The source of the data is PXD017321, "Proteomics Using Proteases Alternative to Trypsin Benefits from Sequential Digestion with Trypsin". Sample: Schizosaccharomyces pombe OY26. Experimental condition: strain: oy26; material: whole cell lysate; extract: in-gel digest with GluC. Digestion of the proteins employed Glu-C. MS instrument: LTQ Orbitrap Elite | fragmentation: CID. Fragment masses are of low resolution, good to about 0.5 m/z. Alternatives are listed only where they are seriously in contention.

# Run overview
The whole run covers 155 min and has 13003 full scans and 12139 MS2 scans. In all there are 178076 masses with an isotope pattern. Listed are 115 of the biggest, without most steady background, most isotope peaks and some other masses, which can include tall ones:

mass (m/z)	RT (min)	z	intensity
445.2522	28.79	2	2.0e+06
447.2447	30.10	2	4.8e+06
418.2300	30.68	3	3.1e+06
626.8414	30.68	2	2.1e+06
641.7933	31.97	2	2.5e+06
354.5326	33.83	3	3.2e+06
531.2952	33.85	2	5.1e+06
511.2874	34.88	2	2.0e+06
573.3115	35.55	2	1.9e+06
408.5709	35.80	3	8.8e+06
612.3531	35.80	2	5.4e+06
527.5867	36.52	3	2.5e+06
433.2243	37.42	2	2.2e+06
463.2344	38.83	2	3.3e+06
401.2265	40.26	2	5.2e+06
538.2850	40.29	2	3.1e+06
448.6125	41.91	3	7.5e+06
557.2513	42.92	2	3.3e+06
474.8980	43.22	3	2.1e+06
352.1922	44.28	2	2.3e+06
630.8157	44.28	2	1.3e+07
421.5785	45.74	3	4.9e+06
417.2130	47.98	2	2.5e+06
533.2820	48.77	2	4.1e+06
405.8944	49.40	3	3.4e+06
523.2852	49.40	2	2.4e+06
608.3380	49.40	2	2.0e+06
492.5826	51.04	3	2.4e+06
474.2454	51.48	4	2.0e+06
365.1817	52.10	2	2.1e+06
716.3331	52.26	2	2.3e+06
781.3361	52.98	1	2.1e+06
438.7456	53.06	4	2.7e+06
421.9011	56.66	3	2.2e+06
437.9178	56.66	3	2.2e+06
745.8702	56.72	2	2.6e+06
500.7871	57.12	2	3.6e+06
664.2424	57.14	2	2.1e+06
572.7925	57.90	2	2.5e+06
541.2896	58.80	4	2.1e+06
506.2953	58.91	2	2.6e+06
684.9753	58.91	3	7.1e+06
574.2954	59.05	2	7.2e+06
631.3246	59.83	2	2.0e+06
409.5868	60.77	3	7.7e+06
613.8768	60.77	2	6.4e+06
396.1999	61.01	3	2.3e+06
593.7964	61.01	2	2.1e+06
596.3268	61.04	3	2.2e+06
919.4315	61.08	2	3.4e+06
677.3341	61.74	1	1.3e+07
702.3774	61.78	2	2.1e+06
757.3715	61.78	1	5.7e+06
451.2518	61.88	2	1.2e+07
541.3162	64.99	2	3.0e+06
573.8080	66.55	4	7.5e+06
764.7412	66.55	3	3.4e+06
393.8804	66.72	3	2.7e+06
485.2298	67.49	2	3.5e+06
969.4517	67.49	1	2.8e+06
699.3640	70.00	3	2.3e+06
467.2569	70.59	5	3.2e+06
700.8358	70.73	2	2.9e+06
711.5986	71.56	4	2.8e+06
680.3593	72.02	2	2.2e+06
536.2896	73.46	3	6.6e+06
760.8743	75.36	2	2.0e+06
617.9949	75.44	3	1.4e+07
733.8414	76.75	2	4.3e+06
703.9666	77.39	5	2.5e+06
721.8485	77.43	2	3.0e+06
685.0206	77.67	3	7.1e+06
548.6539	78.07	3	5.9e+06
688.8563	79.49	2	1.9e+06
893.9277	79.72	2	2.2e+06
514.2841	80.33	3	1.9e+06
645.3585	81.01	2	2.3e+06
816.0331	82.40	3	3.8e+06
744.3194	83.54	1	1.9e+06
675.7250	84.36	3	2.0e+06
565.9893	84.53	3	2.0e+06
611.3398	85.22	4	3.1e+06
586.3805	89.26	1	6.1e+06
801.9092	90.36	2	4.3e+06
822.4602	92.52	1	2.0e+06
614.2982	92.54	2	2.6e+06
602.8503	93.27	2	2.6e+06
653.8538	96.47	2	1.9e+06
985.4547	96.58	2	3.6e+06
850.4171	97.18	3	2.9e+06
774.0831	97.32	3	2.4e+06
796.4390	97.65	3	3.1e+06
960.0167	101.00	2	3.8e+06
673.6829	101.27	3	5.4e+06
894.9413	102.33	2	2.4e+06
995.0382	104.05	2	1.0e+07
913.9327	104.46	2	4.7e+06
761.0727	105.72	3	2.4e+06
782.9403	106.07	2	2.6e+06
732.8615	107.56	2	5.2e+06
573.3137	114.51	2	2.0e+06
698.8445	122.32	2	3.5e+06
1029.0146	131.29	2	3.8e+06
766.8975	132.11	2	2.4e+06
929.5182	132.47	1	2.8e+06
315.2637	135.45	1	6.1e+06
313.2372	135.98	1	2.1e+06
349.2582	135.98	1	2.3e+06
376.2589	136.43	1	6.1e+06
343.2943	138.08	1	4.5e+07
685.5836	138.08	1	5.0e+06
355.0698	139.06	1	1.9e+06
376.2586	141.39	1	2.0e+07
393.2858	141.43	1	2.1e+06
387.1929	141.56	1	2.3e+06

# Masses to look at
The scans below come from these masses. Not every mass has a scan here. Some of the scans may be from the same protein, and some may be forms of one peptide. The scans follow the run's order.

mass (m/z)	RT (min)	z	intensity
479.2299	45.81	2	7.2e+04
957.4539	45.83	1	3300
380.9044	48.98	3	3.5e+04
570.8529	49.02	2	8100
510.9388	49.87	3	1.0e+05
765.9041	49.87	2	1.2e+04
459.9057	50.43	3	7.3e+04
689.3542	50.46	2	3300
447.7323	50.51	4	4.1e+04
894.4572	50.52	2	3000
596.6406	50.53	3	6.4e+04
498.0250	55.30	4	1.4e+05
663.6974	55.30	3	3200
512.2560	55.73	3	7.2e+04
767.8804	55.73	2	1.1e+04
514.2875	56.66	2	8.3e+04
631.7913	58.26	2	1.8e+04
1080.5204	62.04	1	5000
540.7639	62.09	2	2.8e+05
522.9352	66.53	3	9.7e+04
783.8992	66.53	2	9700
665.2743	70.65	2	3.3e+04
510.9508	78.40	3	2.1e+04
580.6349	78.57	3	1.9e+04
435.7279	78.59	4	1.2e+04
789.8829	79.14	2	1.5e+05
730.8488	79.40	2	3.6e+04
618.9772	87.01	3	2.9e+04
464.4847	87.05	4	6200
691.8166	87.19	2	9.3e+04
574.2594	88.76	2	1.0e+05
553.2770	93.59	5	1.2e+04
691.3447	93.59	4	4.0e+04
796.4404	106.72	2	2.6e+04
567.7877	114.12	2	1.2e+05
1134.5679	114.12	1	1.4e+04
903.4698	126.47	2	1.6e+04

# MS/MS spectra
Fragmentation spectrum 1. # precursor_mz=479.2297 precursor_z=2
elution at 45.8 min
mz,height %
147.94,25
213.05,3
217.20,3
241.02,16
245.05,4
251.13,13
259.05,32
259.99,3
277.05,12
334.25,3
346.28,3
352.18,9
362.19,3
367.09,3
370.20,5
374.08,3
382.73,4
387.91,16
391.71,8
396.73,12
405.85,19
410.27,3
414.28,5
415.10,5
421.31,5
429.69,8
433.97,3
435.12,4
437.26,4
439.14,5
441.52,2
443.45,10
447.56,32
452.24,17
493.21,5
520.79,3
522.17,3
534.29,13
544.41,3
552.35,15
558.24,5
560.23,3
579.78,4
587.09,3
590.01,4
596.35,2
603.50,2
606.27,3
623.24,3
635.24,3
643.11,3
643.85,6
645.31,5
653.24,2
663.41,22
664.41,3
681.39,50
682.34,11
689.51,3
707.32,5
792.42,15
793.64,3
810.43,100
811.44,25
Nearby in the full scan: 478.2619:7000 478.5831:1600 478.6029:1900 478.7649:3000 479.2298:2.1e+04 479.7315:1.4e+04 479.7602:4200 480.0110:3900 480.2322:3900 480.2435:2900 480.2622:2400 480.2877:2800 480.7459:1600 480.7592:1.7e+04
Labelled peaks:
147.94 y1
277.05 y2
493.21 y4
606.27 y5
707.32 y6
251.13 b2
352.18 b3
552.35 b5
681.39 b6
810.43 b7
405.85 b7++
259.05 y2-H2O
334.25 b3-H2O
534.29 b5-H2O
663.41 b6-H2O
792.42 b7-H2O
437.26 a4
664.41 b6-H2O isotope
682.34 b6 isotope
811.44 b7 isotope
Leading candidate: IHTLSEEE, probability 99%
Protein: V-type proton ATPase subunit E (vma4, O13687)

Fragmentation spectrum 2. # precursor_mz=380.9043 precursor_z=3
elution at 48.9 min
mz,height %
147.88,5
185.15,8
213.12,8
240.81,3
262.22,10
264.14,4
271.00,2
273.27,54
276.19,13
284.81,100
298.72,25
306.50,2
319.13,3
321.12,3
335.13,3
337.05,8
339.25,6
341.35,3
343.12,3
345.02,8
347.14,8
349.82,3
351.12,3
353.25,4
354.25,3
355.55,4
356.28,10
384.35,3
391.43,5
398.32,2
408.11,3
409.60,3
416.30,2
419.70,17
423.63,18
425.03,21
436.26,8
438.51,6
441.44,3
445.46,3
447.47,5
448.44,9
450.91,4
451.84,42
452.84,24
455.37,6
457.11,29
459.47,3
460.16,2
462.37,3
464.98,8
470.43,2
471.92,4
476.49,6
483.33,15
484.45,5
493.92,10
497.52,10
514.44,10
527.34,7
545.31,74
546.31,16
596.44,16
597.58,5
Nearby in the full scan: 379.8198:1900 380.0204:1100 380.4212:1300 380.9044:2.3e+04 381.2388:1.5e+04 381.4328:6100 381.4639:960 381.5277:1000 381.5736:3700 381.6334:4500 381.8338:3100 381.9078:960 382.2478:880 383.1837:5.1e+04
Labelled peaks:
448.44 y4
545.31 y5
273.27 y5++
514.44 y10++
213.12 b2
341.35 b3
483.33 b5
596.44 b6
298.72 b6++
497.52 b10++
484.45 b5 isotope
546.31 y5 isotope
597.58 b6 isotope
Leading candidate: IVKAAIPKATE, probability 99%
Protein: V-type proton ATPase subunit E (vma4, O13687)

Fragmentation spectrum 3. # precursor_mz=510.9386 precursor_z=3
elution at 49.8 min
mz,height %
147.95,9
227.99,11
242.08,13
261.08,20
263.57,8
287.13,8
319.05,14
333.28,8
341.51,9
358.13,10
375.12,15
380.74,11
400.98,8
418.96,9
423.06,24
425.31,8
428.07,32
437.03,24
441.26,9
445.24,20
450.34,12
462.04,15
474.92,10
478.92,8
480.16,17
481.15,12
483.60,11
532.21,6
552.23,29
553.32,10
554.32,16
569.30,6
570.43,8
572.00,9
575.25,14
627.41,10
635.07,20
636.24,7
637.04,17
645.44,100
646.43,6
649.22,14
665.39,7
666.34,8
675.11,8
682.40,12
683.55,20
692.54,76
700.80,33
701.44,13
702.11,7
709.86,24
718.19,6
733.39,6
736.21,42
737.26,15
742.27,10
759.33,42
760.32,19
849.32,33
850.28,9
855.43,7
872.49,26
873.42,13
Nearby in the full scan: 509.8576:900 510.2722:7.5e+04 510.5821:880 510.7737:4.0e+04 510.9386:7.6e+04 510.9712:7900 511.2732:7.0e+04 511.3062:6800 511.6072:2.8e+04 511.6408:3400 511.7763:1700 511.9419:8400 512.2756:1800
Labelled peaks:
147.95 y1
649.22 y5
736.21 y6
849.32 y7
425.31 y7++
645.44 y11++
242.08 b2
441.26 b4
554.32 b5
682.40 b6
570.43 b10++
635.07 b11++
692.54 b12++
718.19 y6-H2O
665.39 b6-NH3
737.26 y6 isotope
850.28 y7 isotope
Leading candidate: LQKAIQLSKEEDE, probability 99%
Protein: Epsin-1 (ent1, O74423)

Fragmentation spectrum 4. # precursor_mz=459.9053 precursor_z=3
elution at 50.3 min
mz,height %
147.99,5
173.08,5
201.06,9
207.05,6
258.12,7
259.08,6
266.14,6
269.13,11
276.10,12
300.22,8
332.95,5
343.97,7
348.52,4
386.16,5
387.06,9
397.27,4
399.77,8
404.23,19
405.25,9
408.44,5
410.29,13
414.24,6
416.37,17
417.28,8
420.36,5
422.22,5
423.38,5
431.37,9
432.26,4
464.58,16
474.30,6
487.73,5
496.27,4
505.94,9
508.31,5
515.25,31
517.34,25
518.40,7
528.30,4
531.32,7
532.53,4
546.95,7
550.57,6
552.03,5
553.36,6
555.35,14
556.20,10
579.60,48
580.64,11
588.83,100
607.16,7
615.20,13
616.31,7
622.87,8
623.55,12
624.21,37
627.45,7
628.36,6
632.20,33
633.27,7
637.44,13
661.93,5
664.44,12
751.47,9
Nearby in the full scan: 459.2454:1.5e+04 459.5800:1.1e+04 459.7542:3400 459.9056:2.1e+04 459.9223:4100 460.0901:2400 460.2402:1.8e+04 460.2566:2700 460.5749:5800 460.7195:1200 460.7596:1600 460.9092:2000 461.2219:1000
Labelled peaks:
147.99 y1
276.10 y2
404.23 y3
517.34 y4
664.44 y5
751.47 y6
555.35 y9++
624.21 y10++
416.37 y10+++
269.13 b2
397.27 b3
528.30 b4
627.45 b5
431.37 b7++
552.03 b9++
258.12 y2-H2O
518.40 y4 isotope
Leading candidate: MHKMVSFIKQE, probability 99%
Protein: V-type proton ATPase subunit E (vma4, O13687)

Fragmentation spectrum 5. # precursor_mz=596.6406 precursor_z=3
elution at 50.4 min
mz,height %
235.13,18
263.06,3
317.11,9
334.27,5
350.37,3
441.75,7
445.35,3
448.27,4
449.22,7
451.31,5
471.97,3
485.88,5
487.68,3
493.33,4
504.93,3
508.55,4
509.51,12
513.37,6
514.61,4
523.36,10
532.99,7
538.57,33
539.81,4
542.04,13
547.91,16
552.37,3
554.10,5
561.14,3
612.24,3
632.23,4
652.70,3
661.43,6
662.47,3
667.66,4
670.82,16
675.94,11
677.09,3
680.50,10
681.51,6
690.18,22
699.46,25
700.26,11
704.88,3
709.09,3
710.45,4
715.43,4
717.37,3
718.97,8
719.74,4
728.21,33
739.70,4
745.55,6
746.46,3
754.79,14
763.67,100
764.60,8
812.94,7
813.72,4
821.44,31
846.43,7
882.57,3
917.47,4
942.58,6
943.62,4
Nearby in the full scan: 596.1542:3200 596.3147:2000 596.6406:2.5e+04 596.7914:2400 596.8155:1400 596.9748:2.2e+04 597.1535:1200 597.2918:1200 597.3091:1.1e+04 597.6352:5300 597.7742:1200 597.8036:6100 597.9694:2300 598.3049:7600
Labelled peaks:
334.27 y2
449.22 y3
846.43 y7
917.47 y8
699.46 y12++
763.67 y13++
509.51 y13+++
263.06 b2
942.58 b8
670.82 b12++
728.21 b13++
547.91 b14+++
235.13 a2
754.79 y13-H2O++ or y13-NH3++
943.62 b8 isotope
Leading candidate: YVKNRPLAPKGDDWE, probability 99%
Protein: 3-isopropylmalate dehydratase (leu2, O14289)

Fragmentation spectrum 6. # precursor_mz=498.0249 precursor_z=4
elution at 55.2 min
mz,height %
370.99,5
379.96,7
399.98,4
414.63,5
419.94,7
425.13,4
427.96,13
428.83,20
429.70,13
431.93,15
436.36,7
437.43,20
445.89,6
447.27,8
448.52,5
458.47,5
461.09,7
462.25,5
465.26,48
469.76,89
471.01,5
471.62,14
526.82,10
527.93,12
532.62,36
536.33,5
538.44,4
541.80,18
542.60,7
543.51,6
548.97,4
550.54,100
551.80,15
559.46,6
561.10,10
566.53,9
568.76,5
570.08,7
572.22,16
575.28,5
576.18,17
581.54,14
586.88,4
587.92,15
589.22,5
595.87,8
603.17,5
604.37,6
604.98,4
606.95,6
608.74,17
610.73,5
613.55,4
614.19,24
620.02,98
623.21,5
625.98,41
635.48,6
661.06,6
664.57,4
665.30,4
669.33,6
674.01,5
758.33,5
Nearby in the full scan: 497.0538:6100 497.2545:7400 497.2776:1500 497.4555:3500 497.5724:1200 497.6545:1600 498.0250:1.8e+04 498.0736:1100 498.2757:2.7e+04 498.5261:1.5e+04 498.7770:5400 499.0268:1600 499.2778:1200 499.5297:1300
Labelled peaks:
625.98 y15+++
428.83 b7++
550.54 b9++
532.62 b13+++
581.54 b14+++
620.02 b15+++
Leading candidate: IRRLLFGENPNRKFDN, probability 90%
Protein: V-type proton ATPase subunit E (vma4, O13687)

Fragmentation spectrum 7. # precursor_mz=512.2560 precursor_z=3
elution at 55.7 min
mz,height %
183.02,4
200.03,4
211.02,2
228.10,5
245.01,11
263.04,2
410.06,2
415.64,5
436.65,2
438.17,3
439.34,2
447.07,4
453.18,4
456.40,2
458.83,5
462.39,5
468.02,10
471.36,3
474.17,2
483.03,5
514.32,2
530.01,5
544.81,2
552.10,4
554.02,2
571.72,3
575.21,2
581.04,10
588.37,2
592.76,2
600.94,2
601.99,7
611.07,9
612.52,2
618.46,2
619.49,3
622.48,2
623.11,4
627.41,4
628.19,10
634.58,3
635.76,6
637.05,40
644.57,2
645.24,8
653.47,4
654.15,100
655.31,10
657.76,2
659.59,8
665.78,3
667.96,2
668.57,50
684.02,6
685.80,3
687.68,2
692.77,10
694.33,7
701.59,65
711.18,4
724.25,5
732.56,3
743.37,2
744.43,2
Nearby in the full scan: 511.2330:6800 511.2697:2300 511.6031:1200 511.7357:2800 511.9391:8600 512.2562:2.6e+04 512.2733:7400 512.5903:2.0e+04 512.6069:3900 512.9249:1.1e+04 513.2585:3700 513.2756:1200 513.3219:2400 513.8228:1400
Labelled peaks:
263.04 y2
611.07 y11++
668.57 y12++
200.03 b2
637.05 b12++
701.59 b13++
468.02 b13+++
245.01 y2-H2O
659.59 y12-H2O++
628.19 b12-H2O++ or b12-NH3++
692.77 b13-H2O++ or b13-NH3++
Leading candidate: AQDALRSKGMTIED, probability 99%
Protein: Dolichol-phosphate mannosyltransferase subunit 3 (dpm3, O94633)

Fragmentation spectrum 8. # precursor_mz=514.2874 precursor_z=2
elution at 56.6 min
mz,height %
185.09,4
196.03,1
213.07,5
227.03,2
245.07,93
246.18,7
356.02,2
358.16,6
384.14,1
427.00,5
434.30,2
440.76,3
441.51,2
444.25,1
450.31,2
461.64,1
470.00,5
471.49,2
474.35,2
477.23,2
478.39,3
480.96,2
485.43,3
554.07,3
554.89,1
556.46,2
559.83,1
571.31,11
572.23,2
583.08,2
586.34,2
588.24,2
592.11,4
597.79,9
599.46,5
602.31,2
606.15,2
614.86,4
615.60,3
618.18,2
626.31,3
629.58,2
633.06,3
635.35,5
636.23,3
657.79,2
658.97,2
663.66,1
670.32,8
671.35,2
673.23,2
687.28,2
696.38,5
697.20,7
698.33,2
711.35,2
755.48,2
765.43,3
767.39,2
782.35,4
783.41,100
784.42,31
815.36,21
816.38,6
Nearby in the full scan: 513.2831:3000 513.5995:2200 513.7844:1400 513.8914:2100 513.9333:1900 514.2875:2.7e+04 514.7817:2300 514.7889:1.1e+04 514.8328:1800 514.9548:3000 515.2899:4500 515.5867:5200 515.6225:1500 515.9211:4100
Labelled peaks:
245.07 y2
358.16 y3
687.28 y6
815.36 y7
213.07 b2
670.32 b6
783.41 b7
765.43 b7-H2O
185.09 a2
571.31 a5
671.35 b6 isotope
784.42 b7 isotope
816.38 y7 isotope
Leading candidate: IVKEEALPE, probability 99%
Protein: V-type proton ATPase subunit E (vma4, O13687)

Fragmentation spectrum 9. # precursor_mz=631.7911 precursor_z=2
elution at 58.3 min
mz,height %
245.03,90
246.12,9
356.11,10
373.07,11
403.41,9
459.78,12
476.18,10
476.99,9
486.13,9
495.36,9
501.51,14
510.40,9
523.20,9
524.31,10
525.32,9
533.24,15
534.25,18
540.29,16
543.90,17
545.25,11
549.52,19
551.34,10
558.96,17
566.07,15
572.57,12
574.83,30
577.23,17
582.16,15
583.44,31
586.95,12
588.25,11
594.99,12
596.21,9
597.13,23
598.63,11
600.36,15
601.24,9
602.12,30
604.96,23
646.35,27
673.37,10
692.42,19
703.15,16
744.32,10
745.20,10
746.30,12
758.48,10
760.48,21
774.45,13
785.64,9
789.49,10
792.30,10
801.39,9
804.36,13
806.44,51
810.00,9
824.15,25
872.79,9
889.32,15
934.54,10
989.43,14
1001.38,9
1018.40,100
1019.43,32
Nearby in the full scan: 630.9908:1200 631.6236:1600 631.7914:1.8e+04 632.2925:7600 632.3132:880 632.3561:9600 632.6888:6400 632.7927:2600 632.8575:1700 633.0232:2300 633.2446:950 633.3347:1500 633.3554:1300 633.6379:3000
Labelled peaks:
245.03 y2
989.43 y8
495.36 y8++
533.24 b4
646.35 b5
889.32 b7
1018.40 b8
356.11 y3-H2O
1001.38 b8-NH3
1019.43 b8 isotope
Leading candidate: LC[+57.0215]KMINEEPE, probability 99%
Protein: Uncharacterized J domain-containing protein C3E7.11c (SPBC3E7.11c, O59731)

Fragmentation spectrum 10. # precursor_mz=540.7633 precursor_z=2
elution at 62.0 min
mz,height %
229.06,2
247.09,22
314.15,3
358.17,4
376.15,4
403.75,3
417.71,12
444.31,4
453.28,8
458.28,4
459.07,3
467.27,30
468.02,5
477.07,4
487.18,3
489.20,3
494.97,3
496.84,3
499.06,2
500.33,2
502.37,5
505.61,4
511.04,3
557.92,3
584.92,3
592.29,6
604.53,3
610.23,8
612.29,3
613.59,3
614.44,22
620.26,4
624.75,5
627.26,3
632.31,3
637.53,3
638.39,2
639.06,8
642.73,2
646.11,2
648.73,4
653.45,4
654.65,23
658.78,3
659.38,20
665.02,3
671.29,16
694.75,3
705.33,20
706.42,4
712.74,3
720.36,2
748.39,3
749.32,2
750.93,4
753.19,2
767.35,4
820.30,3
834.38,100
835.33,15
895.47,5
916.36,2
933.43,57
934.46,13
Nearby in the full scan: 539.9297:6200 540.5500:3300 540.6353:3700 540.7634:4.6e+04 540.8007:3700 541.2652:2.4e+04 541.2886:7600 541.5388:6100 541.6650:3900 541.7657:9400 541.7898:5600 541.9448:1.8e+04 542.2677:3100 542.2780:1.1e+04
Labelled peaks:
247.09 y2
376.15 y3
489.20 y4
767.35 y6
895.47 y7
314.15 b3
592.29 b5
705.33 b6
834.38 b7
417.71 b7++
933.43 b8
467.27 b8++
229.06 y2-H2O
358.17 y3-H2O
916.36 b8-NH3
706.42 b6 isotope
835.33 b7 isotope
934.46 b8 isotope
Leading candidate: NAKYDIEVE, probability 99%
Protein: 3-isopropylmalate dehydratase (leu2, O14289)

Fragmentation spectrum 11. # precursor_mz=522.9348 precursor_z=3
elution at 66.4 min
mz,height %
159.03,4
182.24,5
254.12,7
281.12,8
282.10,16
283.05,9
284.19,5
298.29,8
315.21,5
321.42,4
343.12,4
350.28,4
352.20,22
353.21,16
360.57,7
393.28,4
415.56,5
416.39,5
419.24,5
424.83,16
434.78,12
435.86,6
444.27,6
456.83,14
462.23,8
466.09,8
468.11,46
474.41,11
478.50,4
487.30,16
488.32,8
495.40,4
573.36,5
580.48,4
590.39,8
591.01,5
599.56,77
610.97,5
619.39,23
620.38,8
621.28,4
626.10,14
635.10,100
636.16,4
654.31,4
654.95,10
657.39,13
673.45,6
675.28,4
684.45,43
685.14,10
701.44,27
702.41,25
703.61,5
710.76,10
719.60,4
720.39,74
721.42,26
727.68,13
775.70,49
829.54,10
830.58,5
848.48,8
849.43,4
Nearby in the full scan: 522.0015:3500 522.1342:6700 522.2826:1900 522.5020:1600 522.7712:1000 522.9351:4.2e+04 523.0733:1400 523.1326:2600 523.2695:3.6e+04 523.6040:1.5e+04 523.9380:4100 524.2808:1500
Labelled peaks:
350.28 y3
619.39 y5
720.39 y6
848.48 y7
599.56 y9++
635.10 y10++
684.45 y11++
456.83 y11+++
281.12 b3-H2O
282.10 b3-NH3
701.44 b12-H2O++ or b6-H2O
710.76 b12++ or y12-H2O++
159.03 W immonium
620.38 y5 isotope
721.42 y6 isotope
849.43 y7 isotope
Leading candidate: QAVAYWKTLRSDE, probability 99%
Protein: 3-isopropylmalate dehydratase (leu2, O14289)

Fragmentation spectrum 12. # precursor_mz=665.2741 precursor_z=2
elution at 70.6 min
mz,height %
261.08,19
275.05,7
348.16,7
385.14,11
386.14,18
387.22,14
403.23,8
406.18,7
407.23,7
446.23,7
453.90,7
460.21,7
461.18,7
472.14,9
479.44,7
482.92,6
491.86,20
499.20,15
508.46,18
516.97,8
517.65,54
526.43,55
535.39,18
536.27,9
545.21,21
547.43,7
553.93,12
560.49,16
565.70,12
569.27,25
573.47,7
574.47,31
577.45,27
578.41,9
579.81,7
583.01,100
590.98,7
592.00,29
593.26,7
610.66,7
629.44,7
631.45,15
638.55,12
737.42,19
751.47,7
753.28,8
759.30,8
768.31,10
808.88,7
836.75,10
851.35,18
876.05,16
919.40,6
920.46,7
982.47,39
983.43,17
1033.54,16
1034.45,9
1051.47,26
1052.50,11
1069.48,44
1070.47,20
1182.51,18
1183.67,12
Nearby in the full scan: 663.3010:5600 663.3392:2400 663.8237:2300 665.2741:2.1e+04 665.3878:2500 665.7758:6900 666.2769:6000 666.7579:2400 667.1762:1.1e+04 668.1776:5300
Labelled peaks:
261.08 y2
348.16 y3
479.44 y4
593.26 y5
753.28 y6
446.23 b4
577.45 b5
737.42 b6
851.35 b7
982.47 b8
491.86 b8++
1069.48 b9
535.39 b9++
1182.51 b10
592.00 b10++
461.18 y4-H2O
1051.47 b9-H2O
526.43 b9-H2O++
583.01 b10-H2O++
578.41 b5 isotope
983.43 b8 isotope
1052.50 b9-H2O isotope
1070.47 b9 isotope
1183.67 b10 isotope
Leading candidate: ARMSMC[+57.0215]NMSIE, probability 99%
Protein: 3-isopropylmalate dehydratase (leu2, O14289)

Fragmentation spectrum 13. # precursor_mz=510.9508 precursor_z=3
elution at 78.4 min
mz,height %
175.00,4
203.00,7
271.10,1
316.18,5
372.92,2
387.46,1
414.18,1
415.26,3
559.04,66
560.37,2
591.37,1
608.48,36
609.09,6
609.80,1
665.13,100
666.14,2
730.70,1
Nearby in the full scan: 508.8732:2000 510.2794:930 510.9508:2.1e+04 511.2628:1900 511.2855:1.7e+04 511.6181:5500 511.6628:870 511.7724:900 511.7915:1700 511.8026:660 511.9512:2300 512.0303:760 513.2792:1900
Labelled peaks:
559.04 y11++
608.48 y12++
665.13 y13++
203.00 b2
316.18 b3
415.26 b4
175.00 a2
Leading candidate: AMIVPGSGLVKKMAE, probability 90%
Protein: 3-isopropylmalate dehydratase (leu2, O14289)

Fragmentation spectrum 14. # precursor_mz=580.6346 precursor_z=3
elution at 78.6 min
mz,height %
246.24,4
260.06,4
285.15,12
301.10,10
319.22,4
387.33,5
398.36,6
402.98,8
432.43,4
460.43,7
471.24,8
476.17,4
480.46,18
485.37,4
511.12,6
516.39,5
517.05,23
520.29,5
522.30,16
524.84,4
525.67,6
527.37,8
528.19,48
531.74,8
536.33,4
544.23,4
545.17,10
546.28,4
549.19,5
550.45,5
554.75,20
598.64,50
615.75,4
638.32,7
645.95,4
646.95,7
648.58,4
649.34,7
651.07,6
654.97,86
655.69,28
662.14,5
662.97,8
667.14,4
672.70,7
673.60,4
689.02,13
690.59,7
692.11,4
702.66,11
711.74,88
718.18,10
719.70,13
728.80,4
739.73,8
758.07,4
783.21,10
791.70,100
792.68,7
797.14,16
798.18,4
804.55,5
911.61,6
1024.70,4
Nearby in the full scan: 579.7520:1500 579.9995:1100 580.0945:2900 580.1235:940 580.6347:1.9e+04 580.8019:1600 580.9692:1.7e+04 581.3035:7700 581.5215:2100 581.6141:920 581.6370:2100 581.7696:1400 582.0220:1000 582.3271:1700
Labelled peaks:
285.15 y2
804.55 y6
517.05 y8++
598.64 y9++
654.97 y10++
711.74 y11++
791.70 y12++
528.19 y12+++
319.22 b3
545.17 b5
797.14 b13++
531.74 b13+++
702.66 y11-H2O++
301.10 b3-H2O
527.37 b5-H2O
546.28 b5 isotope
Leading candidate: GTC[+57.0215]LLYIDRHLIHE, probability 99%
Protein: 3-isopropylmalate dehydratase (leu2, O14289)

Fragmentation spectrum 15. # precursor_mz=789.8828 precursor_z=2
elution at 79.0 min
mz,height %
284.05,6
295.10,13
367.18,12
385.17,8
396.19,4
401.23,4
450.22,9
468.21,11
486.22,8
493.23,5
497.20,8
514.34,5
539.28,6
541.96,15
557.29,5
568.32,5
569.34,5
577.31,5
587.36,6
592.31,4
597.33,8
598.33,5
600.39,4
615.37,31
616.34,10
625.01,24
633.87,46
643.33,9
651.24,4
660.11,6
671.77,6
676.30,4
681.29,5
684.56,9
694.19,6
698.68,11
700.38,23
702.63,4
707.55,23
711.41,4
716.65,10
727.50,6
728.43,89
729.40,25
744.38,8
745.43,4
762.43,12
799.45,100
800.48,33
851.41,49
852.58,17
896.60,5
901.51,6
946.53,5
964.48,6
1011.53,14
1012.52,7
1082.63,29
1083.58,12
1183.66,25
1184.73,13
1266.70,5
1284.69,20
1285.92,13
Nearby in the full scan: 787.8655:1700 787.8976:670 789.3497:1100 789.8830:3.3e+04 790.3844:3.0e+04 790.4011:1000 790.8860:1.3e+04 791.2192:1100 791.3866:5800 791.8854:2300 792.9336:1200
Labelled peaks:
295.10 y2
396.19 y3
497.20 y4
568.32 y5
851.41 y8
964.48 y9
615.37 b7
728.43 b8
799.45 b9
896.60 b10
1011.53 b11
1082.63 b12
541.96 b12++
1183.66 b13
1284.69 b14
716.65 b15++
762.43 y7-H2O
946.53 y9-H2O
597.33 b7-H2O
711.41 b8-NH3
1266.70 b14-H2O
633.87 b14-H2O++
587.36 a7
616.34 b7 isotope
729.40 b8 isotope
800.48 b9 isotope
852.58 y8 isotope
1012.52 b11 isotope
1083.58 b12 isotope
1184.73 b13 isotope
Leading candidate: AGARAGMIAPDATTFE, probability 99%
Protein: 3-isopropylmalate dehydratase (leu2, O14289)

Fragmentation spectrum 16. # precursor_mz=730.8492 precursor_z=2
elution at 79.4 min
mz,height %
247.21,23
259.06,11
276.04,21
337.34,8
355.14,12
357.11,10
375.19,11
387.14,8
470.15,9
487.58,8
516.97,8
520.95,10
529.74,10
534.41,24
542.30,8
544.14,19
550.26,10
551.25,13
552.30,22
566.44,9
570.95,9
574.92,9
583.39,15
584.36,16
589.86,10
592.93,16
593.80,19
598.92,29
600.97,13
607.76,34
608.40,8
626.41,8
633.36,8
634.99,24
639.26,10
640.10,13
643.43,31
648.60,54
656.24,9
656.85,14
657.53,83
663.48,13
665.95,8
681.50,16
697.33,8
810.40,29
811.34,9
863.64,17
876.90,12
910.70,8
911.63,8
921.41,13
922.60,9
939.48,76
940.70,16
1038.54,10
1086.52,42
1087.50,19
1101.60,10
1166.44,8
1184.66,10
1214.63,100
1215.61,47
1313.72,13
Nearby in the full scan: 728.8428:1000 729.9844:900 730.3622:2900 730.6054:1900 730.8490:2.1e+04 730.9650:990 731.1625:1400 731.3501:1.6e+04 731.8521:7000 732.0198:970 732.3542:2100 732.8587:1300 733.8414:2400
Compared with scan 1, this peptide measures about 503.24 Da heavier. The peaks in common include that scan's b5, b6 and b7. Shifted by that mass, divided by the ion's charge: that scan's b7++ to 657.53 (b11++ here).
Labelled peaks:
247.21 y2
375.19 y3
552.30 b5
681.50 b6
810.40 b7
939.48 b8
1086.52 b9
1214.63 b10
607.76 b10++
1313.72 b11
657.53 b11++
633.36 y5-H2O
534.41 b5-H2O
663.48 b6-H2O
921.41 b8-H2O
811.34 b7 isotope
922.60 b8-H2O isotope
1087.50 b9 isotope
1215.61 b10 isotope
Leading candidate: IHTLSEEEFQVE, probability 99%
Protein: V-type proton ATPase subunit E (vma4, O13687)

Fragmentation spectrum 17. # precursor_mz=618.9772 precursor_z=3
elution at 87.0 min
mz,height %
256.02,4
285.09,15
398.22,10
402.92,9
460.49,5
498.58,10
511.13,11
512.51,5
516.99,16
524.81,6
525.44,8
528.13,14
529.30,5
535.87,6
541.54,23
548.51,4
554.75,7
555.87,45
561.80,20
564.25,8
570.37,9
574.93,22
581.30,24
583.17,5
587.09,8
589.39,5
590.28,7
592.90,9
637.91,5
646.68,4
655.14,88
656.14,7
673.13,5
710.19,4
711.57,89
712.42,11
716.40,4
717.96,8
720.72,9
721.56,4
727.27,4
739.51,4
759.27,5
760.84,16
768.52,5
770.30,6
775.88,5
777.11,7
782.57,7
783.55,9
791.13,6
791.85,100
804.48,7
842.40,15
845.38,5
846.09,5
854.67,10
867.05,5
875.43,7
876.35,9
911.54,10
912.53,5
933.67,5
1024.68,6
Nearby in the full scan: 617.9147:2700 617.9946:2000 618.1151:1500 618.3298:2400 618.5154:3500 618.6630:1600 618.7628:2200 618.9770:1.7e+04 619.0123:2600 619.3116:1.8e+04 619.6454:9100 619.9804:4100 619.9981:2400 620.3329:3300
Compared with scan 14, the neutral mass is about 115.03 Da heavier. The peaks in common include scan 14's y2, y6, y8++, y10++, y11++, y12++ and y12+++. Shifted by that mass, divided by the ion's charge: scan 14's b13++ to 854.67 (b14++ here).
Labelled peaks:
285.09 y2
398.22 y3
511.13 y4
804.48 y6
402.92 y6++
516.99 y8++
655.14 y10++
711.57 y11++
791.85 y12++
528.13 y12+++
842.40 y13++
561.80 y13+++
854.67 b14++
555.87 y13-H2O+++
Leading candidate: DGTC[+57.0215]LLYIDRHLIHE, probability 99%
Protein: 3-isopropylmalate dehydratase (leu2, O14289)

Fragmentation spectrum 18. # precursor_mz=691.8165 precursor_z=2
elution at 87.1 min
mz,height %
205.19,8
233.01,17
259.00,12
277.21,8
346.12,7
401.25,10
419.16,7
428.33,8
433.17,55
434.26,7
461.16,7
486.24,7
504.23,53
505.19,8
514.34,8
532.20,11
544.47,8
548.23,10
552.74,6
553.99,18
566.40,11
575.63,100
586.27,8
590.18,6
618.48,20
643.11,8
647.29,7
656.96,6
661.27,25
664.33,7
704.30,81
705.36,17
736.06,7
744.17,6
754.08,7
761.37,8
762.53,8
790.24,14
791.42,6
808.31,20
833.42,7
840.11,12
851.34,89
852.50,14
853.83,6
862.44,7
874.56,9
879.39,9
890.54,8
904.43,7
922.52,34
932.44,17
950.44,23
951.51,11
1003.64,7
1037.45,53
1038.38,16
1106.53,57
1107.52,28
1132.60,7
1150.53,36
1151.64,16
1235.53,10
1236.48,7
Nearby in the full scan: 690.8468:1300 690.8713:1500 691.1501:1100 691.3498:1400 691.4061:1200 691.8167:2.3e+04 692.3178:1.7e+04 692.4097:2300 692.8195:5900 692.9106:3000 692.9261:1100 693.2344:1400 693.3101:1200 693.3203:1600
Labelled peaks:
277.21 y2
433.17 y3
504.23 y4
704.30 y6
851.34 y7
922.52 y8
1037.45 y9
1150.53 y10
575.63 y10++
233.01 b2
346.12 b3
461.16 b4
532.20 b5
808.31 b7
879.39 b8
950.44 b9
1106.53 b10
553.99 b10++
1235.53 b11
618.48 b11++
259.00 y2-H2O
486.24 y4-H2O
833.42 y7-H2O
904.43 y8-H2O
1132.60 y10-H2O
514.34 b5-H2O
661.27 b6-H2O
790.24 b7-H2O
932.44 b9-H2O
205.19 a2
434.26 y3 isotope
505.19 y4 isotope
705.36 y6 isotope
791.42 b7-H2O isotope
852.50 y7 isotope
951.51 b9 isotope
1038.38 y9 isotope
1107.52 b10 isotope
1151.64 y10 isotope
1236.48 b11 isotope
Leading candidate: TMIDAFEAAREE, probability 99%
Protein: 3-isopropylmalate dehydratase (leu2, O14289)

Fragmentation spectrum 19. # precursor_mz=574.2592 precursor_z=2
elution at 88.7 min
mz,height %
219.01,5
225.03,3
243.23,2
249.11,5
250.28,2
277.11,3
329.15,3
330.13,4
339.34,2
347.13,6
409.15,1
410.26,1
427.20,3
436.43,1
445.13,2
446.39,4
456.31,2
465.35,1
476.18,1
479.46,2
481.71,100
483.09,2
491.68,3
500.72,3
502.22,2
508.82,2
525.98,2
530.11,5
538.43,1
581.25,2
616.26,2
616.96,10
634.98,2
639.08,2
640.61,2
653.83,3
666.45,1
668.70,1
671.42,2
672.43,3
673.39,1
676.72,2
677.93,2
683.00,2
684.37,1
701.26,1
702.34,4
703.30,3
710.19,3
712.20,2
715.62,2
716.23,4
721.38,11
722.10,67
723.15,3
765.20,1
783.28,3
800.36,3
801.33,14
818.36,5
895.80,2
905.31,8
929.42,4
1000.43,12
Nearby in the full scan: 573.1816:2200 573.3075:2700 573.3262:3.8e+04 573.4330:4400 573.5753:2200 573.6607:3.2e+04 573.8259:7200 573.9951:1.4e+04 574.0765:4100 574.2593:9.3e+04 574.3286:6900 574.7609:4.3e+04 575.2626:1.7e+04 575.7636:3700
Labelled peaks:
219.01 y2
347.13 y3
818.36 y7
905.31 y8
445.13 b4
702.34 b6
801.33 b7
929.42 b8
1000.43 b9
329.15 y3-H2O
800.36 y7-H2O
225.03 b2-H2O
427.20 b4-H2O
783.28 b7-H2O
Leading candidate: [+42.0106]-SLSDEQVQAE, probability 99%
Protein: V-type proton ATPase subunit E (vma4, O13687)

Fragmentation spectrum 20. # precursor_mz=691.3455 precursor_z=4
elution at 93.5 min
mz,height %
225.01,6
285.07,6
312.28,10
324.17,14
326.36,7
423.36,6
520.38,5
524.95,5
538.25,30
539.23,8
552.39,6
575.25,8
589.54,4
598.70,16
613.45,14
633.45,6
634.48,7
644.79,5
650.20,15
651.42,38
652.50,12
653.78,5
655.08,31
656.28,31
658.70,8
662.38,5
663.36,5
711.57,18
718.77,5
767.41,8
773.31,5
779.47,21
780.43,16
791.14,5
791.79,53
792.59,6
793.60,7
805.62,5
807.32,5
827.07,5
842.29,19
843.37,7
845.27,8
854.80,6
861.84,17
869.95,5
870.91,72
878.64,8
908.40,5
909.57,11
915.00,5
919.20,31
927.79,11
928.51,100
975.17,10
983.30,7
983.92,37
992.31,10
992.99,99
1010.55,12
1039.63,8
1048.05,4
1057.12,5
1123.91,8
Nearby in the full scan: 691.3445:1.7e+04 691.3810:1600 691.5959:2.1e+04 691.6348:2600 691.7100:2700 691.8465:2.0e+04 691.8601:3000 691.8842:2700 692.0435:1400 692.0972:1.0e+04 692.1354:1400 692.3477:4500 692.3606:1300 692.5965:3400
Against scan 17, the neutral mass is about 907.44 Da heavier. The peaks in common include scan 17's y2, y10++, y11++, y12++ and y13++.
Labelled peaks:
285.07 y2
598.70 y9++
655.08 y10++
711.57 y11++
791.79 y12++
842.29 y13++
870.91 y14++
927.79 y15++
992.31 y16++
225.01 b2
324.17 b3
423.36 b4
538.25 b5
651.42 b6
326.36 b6++
779.47 b7
908.40 b8
919.20 y7 or y15-H2O++
539.23 b5 isotope
652.50 b6 isotope
Leading candidate: SHVVDLQEDGTC[+57.0215]LLYIDRHLIHE, probability 99%
Protein: 3-isopropylmalate dehydratase (leu2, O14289)

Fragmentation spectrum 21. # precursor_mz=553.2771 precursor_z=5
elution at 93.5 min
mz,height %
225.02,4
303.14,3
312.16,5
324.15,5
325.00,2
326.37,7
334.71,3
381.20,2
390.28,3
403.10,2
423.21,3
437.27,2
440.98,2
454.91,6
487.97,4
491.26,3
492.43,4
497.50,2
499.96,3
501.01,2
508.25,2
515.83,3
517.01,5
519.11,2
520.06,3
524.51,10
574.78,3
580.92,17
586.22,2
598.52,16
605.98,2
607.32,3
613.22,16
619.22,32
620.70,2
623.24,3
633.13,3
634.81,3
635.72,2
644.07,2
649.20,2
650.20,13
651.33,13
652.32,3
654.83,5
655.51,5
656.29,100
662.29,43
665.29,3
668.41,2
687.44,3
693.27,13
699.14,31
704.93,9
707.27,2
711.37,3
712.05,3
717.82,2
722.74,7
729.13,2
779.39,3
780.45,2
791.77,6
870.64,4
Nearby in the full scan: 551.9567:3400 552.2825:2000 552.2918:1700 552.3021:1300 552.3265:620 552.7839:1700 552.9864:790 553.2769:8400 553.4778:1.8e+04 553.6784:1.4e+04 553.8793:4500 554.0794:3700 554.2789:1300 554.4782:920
The same neutral mass as scan 20, at another charge and at about the same time. Recurring here: that scan's b2, b3, b4, b6, b7, y9++, y11++ and y14++.
Labelled peaks:
598.52 y9++
711.37 y11++
870.64 y14++
580.92 y14+++
619.22 y15+++
704.93 y17+++
225.02 b2
324.15 b3
423.21 b4
651.33 b6
779.39 b7
613.22 y15-H2O+++
662.29 y16+++ or b12-H2O++
652.32 b6 isotope
780.45 b7 isotope
Leading candidate: SHVVDLQEDGTC[+57.0215]LLYIDRHLIHE, probability 99%
Protein: 3-isopropylmalate dehydratase (leu2, O14289)

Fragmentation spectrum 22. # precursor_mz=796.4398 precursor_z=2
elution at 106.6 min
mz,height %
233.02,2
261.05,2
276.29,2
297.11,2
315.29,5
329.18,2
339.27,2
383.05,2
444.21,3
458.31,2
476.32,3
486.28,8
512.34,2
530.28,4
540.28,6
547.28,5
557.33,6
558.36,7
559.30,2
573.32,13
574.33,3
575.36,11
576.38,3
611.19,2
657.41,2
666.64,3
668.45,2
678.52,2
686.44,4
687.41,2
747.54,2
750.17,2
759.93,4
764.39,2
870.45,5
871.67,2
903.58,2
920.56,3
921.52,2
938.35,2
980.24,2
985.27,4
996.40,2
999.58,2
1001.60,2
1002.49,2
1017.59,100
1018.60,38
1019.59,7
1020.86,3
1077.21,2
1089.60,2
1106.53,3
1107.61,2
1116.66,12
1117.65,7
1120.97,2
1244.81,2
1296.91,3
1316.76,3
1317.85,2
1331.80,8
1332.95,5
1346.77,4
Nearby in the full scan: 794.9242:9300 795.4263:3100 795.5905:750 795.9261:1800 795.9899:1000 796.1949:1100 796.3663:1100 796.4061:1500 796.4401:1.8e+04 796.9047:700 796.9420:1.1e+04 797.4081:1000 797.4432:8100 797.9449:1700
Labelled peaks:
486.28 y4
573.32 y5
686.44 y6
920.56 y8
1017.59 y9
1116.66 y10
1244.81 y11
1331.80 y12
666.64 y12++
476.32 b4
575.36 b5
1019.59 b9
1106.53 b10
1316.76 b12
903.58 y8-NH3
557.33 b5-H2O
558.36 b5-NH3
1001.60 b9-H2O
1002.49 b9-NH3
547.28 a5
559.30 b5-NH3 isotope
574.33 y5 isotope
576.38 b5 isotope
687.41 y6 isotope
921.52 y8 isotope
1018.60 y9 isotope
1107.61 b10 isotope
1117.65 y10 isotope
1317.85 b12 isotope
1332.95 y12 isotope
Leading candidate: FLSQVPSFISPLKE, probability 99%
Protein: U2 small nuclear ribonucleoprotein A' (lea1, Q9USX8)

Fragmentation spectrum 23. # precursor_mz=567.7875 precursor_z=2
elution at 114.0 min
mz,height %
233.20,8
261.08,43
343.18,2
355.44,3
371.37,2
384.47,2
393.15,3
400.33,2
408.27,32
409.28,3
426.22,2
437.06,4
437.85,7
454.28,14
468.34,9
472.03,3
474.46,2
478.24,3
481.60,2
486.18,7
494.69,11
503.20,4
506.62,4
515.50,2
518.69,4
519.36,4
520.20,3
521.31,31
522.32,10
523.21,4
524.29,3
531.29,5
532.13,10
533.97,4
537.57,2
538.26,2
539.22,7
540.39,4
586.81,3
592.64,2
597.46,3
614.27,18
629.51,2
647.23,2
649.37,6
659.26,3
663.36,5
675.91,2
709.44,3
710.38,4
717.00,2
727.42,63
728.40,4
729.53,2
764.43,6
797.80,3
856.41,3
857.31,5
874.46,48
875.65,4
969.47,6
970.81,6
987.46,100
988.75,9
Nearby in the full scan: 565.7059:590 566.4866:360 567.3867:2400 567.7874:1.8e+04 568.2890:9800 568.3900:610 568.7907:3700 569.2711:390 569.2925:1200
Labelled peaks:
261.08 y2
408.27 y3
521.31 y4
649.37 y5
764.43 y6
486.18 b5
614.27 b6
727.42 b7
874.46 b8
987.46 b9
468.34 b5-H2O
709.44 b7-H2O
710.38 b7-NH3
856.41 b8-H2O
857.31 b8-NH3
969.47 b9-H2O
343.18 a4
409.28 y3 isotope
522.32 y4 isotope
728.40 b7 isotope
875.65 b8 isotope
Leading candidate: AEGLDQIFIE, probability 99%
Protein: 3-isopropylmalate dehydratase (leu2, O14289)

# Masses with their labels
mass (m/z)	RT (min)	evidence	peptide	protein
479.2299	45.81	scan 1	IHTLSEEE	vma4
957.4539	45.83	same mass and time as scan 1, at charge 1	IHTLSEEE	vma4
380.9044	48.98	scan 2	IVKAAIPKATE	vma4
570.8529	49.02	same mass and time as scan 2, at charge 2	IVKAAIPKATE	vma4
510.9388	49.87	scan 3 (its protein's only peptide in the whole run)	LQKAIQLSKEEDE	ent1 (rests on one peptide)
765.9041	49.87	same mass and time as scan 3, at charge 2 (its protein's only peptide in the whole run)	LQKAIQLSKEEDE	ent1 (rests on one peptide)
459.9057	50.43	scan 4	MHKMVSFIKQE	vma4
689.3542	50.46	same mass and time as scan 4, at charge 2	MHKMVSFIKQE	vma4
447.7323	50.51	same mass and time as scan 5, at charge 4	YVKNRPLAPKGDDWE	leu2
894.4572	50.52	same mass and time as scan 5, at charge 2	YVKNRPLAPKGDDWE	leu2
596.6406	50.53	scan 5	YVKNRPLAPKGDDWE	leu2
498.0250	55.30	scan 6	IRRLLFGENPNRKFDN	vma4
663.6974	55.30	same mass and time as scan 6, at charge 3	IRRLLFGENPNRKFDN	vma4
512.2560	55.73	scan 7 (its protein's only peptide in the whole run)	AQDALRSKGMTIED	dpm3 (rests on one peptide)
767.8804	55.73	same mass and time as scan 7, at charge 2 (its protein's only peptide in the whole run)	AQDALRSKGMTIED	dpm3 (rests on one peptide)
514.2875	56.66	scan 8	IVKEEALPE	vma4
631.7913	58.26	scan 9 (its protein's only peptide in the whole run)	LC[+57.0215]KMINEEPE	SPBC3E7.11c (rests on one peptide)
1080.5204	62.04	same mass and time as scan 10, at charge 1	NAKYDIEVE	leu2
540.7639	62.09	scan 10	NAKYDIEVE	leu2
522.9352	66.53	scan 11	QAVAYWKTLRSDE	leu2
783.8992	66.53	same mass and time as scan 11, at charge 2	QAVAYWKTLRSDE	leu2
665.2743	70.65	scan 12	ARMSMC[+57.0215]NMSIE	leu2
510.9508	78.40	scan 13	AMIVPGSGLVKKMAE	leu2
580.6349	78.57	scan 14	GTC[+57.0215]LLYIDRHLIHE	leu2
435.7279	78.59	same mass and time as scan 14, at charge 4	GTC[+57.0215]LLYIDRHLIHE	leu2
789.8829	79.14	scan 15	AGARAGMIAPDATTFE	leu2
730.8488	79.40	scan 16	IHTLSEEEFQVE	vma4
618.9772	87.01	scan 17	DGTC[+57.0215]LLYIDRHLIHE	leu2
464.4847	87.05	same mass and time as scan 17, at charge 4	DGTC[+57.0215]LLYIDRHLIHE	leu2
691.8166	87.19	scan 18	TMIDAFEAAREE	leu2
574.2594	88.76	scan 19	[+42.0106]-SLSDEQVQAE	vma4
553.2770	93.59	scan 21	SHVVDLQEDGTC[+57.0215]LLYIDRHLIHE	leu2
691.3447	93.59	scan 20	SHVVDLQEDGTC[+57.0215]LLYIDRHLIHE	leu2
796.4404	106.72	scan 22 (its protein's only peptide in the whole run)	FLSQVPSFISPLKE	lea1 (rests on one peptide)
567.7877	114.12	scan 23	AEGLDQIFIE	leu2
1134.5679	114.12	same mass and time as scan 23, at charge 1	AEGLDQIFIE	leu2
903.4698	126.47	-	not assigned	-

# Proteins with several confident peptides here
- Scans 1, 2, 4, 6, 8, 16 and 19: 7 peptides of V-type proton ATPase subunit E (vma4, O13687). These scans cover residues 2-22, 30-41, 143-153 and 203-227 of its 227 residues.
- Scans 5, 10, 11, 12, 13, 14, 15, 17, 18, 20, 21 and 23: 11 peptides of 3-isopropylmalate dehydratase (leu2, O14289). These scans cover residues 18-40, 227-290, 386-410 and 718-729 of its 758 residues.